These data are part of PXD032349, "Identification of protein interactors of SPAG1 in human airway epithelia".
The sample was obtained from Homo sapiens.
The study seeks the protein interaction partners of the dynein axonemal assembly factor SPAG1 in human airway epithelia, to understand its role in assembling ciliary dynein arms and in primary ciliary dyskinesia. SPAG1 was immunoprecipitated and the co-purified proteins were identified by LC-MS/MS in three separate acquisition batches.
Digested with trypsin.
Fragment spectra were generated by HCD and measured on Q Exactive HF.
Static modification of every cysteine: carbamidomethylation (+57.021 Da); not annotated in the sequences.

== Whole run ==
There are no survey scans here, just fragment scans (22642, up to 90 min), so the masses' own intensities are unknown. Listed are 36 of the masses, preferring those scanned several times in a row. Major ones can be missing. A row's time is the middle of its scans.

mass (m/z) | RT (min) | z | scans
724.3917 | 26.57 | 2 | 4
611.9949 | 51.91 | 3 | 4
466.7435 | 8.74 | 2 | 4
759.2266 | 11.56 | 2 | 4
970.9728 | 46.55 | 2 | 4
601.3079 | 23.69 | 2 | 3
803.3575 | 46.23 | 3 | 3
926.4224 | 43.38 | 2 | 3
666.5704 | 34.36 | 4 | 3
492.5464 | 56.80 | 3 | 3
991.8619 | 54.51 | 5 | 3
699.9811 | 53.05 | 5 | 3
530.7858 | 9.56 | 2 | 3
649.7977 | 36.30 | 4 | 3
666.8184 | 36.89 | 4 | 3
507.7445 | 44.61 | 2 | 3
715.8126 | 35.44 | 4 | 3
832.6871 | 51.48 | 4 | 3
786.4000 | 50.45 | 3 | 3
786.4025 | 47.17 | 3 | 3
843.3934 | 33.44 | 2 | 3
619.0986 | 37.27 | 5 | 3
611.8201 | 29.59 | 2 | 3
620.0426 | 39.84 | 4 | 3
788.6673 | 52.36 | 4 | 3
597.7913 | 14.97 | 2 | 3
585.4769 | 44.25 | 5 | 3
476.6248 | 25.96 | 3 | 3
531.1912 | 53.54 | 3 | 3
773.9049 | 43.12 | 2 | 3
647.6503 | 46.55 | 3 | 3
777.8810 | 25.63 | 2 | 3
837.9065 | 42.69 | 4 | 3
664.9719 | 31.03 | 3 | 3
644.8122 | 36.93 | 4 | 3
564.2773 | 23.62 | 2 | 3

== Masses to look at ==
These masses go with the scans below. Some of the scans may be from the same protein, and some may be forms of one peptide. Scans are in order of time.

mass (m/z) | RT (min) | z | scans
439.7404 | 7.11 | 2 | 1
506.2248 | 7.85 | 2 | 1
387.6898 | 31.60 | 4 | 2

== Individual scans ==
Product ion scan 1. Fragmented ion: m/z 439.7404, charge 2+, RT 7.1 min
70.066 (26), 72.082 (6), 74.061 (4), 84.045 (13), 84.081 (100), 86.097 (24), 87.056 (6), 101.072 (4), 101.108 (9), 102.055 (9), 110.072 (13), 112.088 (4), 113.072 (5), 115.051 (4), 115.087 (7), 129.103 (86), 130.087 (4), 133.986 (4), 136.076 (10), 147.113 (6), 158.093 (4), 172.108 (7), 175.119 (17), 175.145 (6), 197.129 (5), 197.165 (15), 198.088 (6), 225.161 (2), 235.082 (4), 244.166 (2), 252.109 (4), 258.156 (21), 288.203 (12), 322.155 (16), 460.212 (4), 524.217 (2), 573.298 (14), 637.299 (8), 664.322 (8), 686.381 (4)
Assigned peaks:
immonium K-NH3 84.081
immonium L/I 86.097
y1 175.119
y5-CH4SO 573.298
y2 288.203
a1 101.108
y5 637.299
y6-CH4SO 686.381
y1-NH3 158.093
immonium R-NH3 112.088
b2-NH3 225.161
Suggested sequence: KLM[Oxidation]SDLR
Reliability: 95%
Protein: Integrator complex subunit 4 (INTS4, Q96HW7)

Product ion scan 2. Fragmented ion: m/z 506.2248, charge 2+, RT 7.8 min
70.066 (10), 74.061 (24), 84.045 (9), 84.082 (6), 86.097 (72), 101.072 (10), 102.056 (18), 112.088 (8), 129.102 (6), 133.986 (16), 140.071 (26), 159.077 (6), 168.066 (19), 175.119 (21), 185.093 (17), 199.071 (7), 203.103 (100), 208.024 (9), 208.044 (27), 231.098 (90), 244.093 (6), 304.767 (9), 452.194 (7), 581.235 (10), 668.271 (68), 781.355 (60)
Assigned peaks:
a2 203.103
b2 231.098
immonium L/I 86.097
y5 668.271
y6 781.355
a1 74.061
y1 175.119
immonium E 102.056
y4 581.235
immonium E-H2O 84.045
immonium R-NH3 112.088
y3 452.194
Suggested sequence: TEISEM[Dioxidation]NR
Reliability: 85%
Protein: Keratin, type II cytoskeletal 8 (KRT8, P05787) (or a close relative)

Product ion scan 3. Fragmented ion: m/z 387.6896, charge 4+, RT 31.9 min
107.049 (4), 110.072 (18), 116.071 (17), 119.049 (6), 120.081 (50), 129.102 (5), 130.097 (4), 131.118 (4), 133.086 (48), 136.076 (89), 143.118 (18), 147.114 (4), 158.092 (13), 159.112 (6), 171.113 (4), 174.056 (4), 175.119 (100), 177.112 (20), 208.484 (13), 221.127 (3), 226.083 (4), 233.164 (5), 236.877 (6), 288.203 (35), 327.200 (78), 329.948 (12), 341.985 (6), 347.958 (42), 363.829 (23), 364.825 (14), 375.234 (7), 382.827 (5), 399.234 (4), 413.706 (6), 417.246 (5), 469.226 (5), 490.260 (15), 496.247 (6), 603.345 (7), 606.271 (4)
Assigned peaks: no ion series assigned
Suggested sequence: no confident match

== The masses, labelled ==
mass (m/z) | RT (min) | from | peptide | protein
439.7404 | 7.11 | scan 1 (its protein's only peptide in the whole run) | KLM[Oxidation]SDLR | INTS4 (rests on one peptide)
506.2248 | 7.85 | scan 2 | TEISEM[Dioxidation]NR | KRT8 (or a close relative)
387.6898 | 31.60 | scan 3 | unknown | -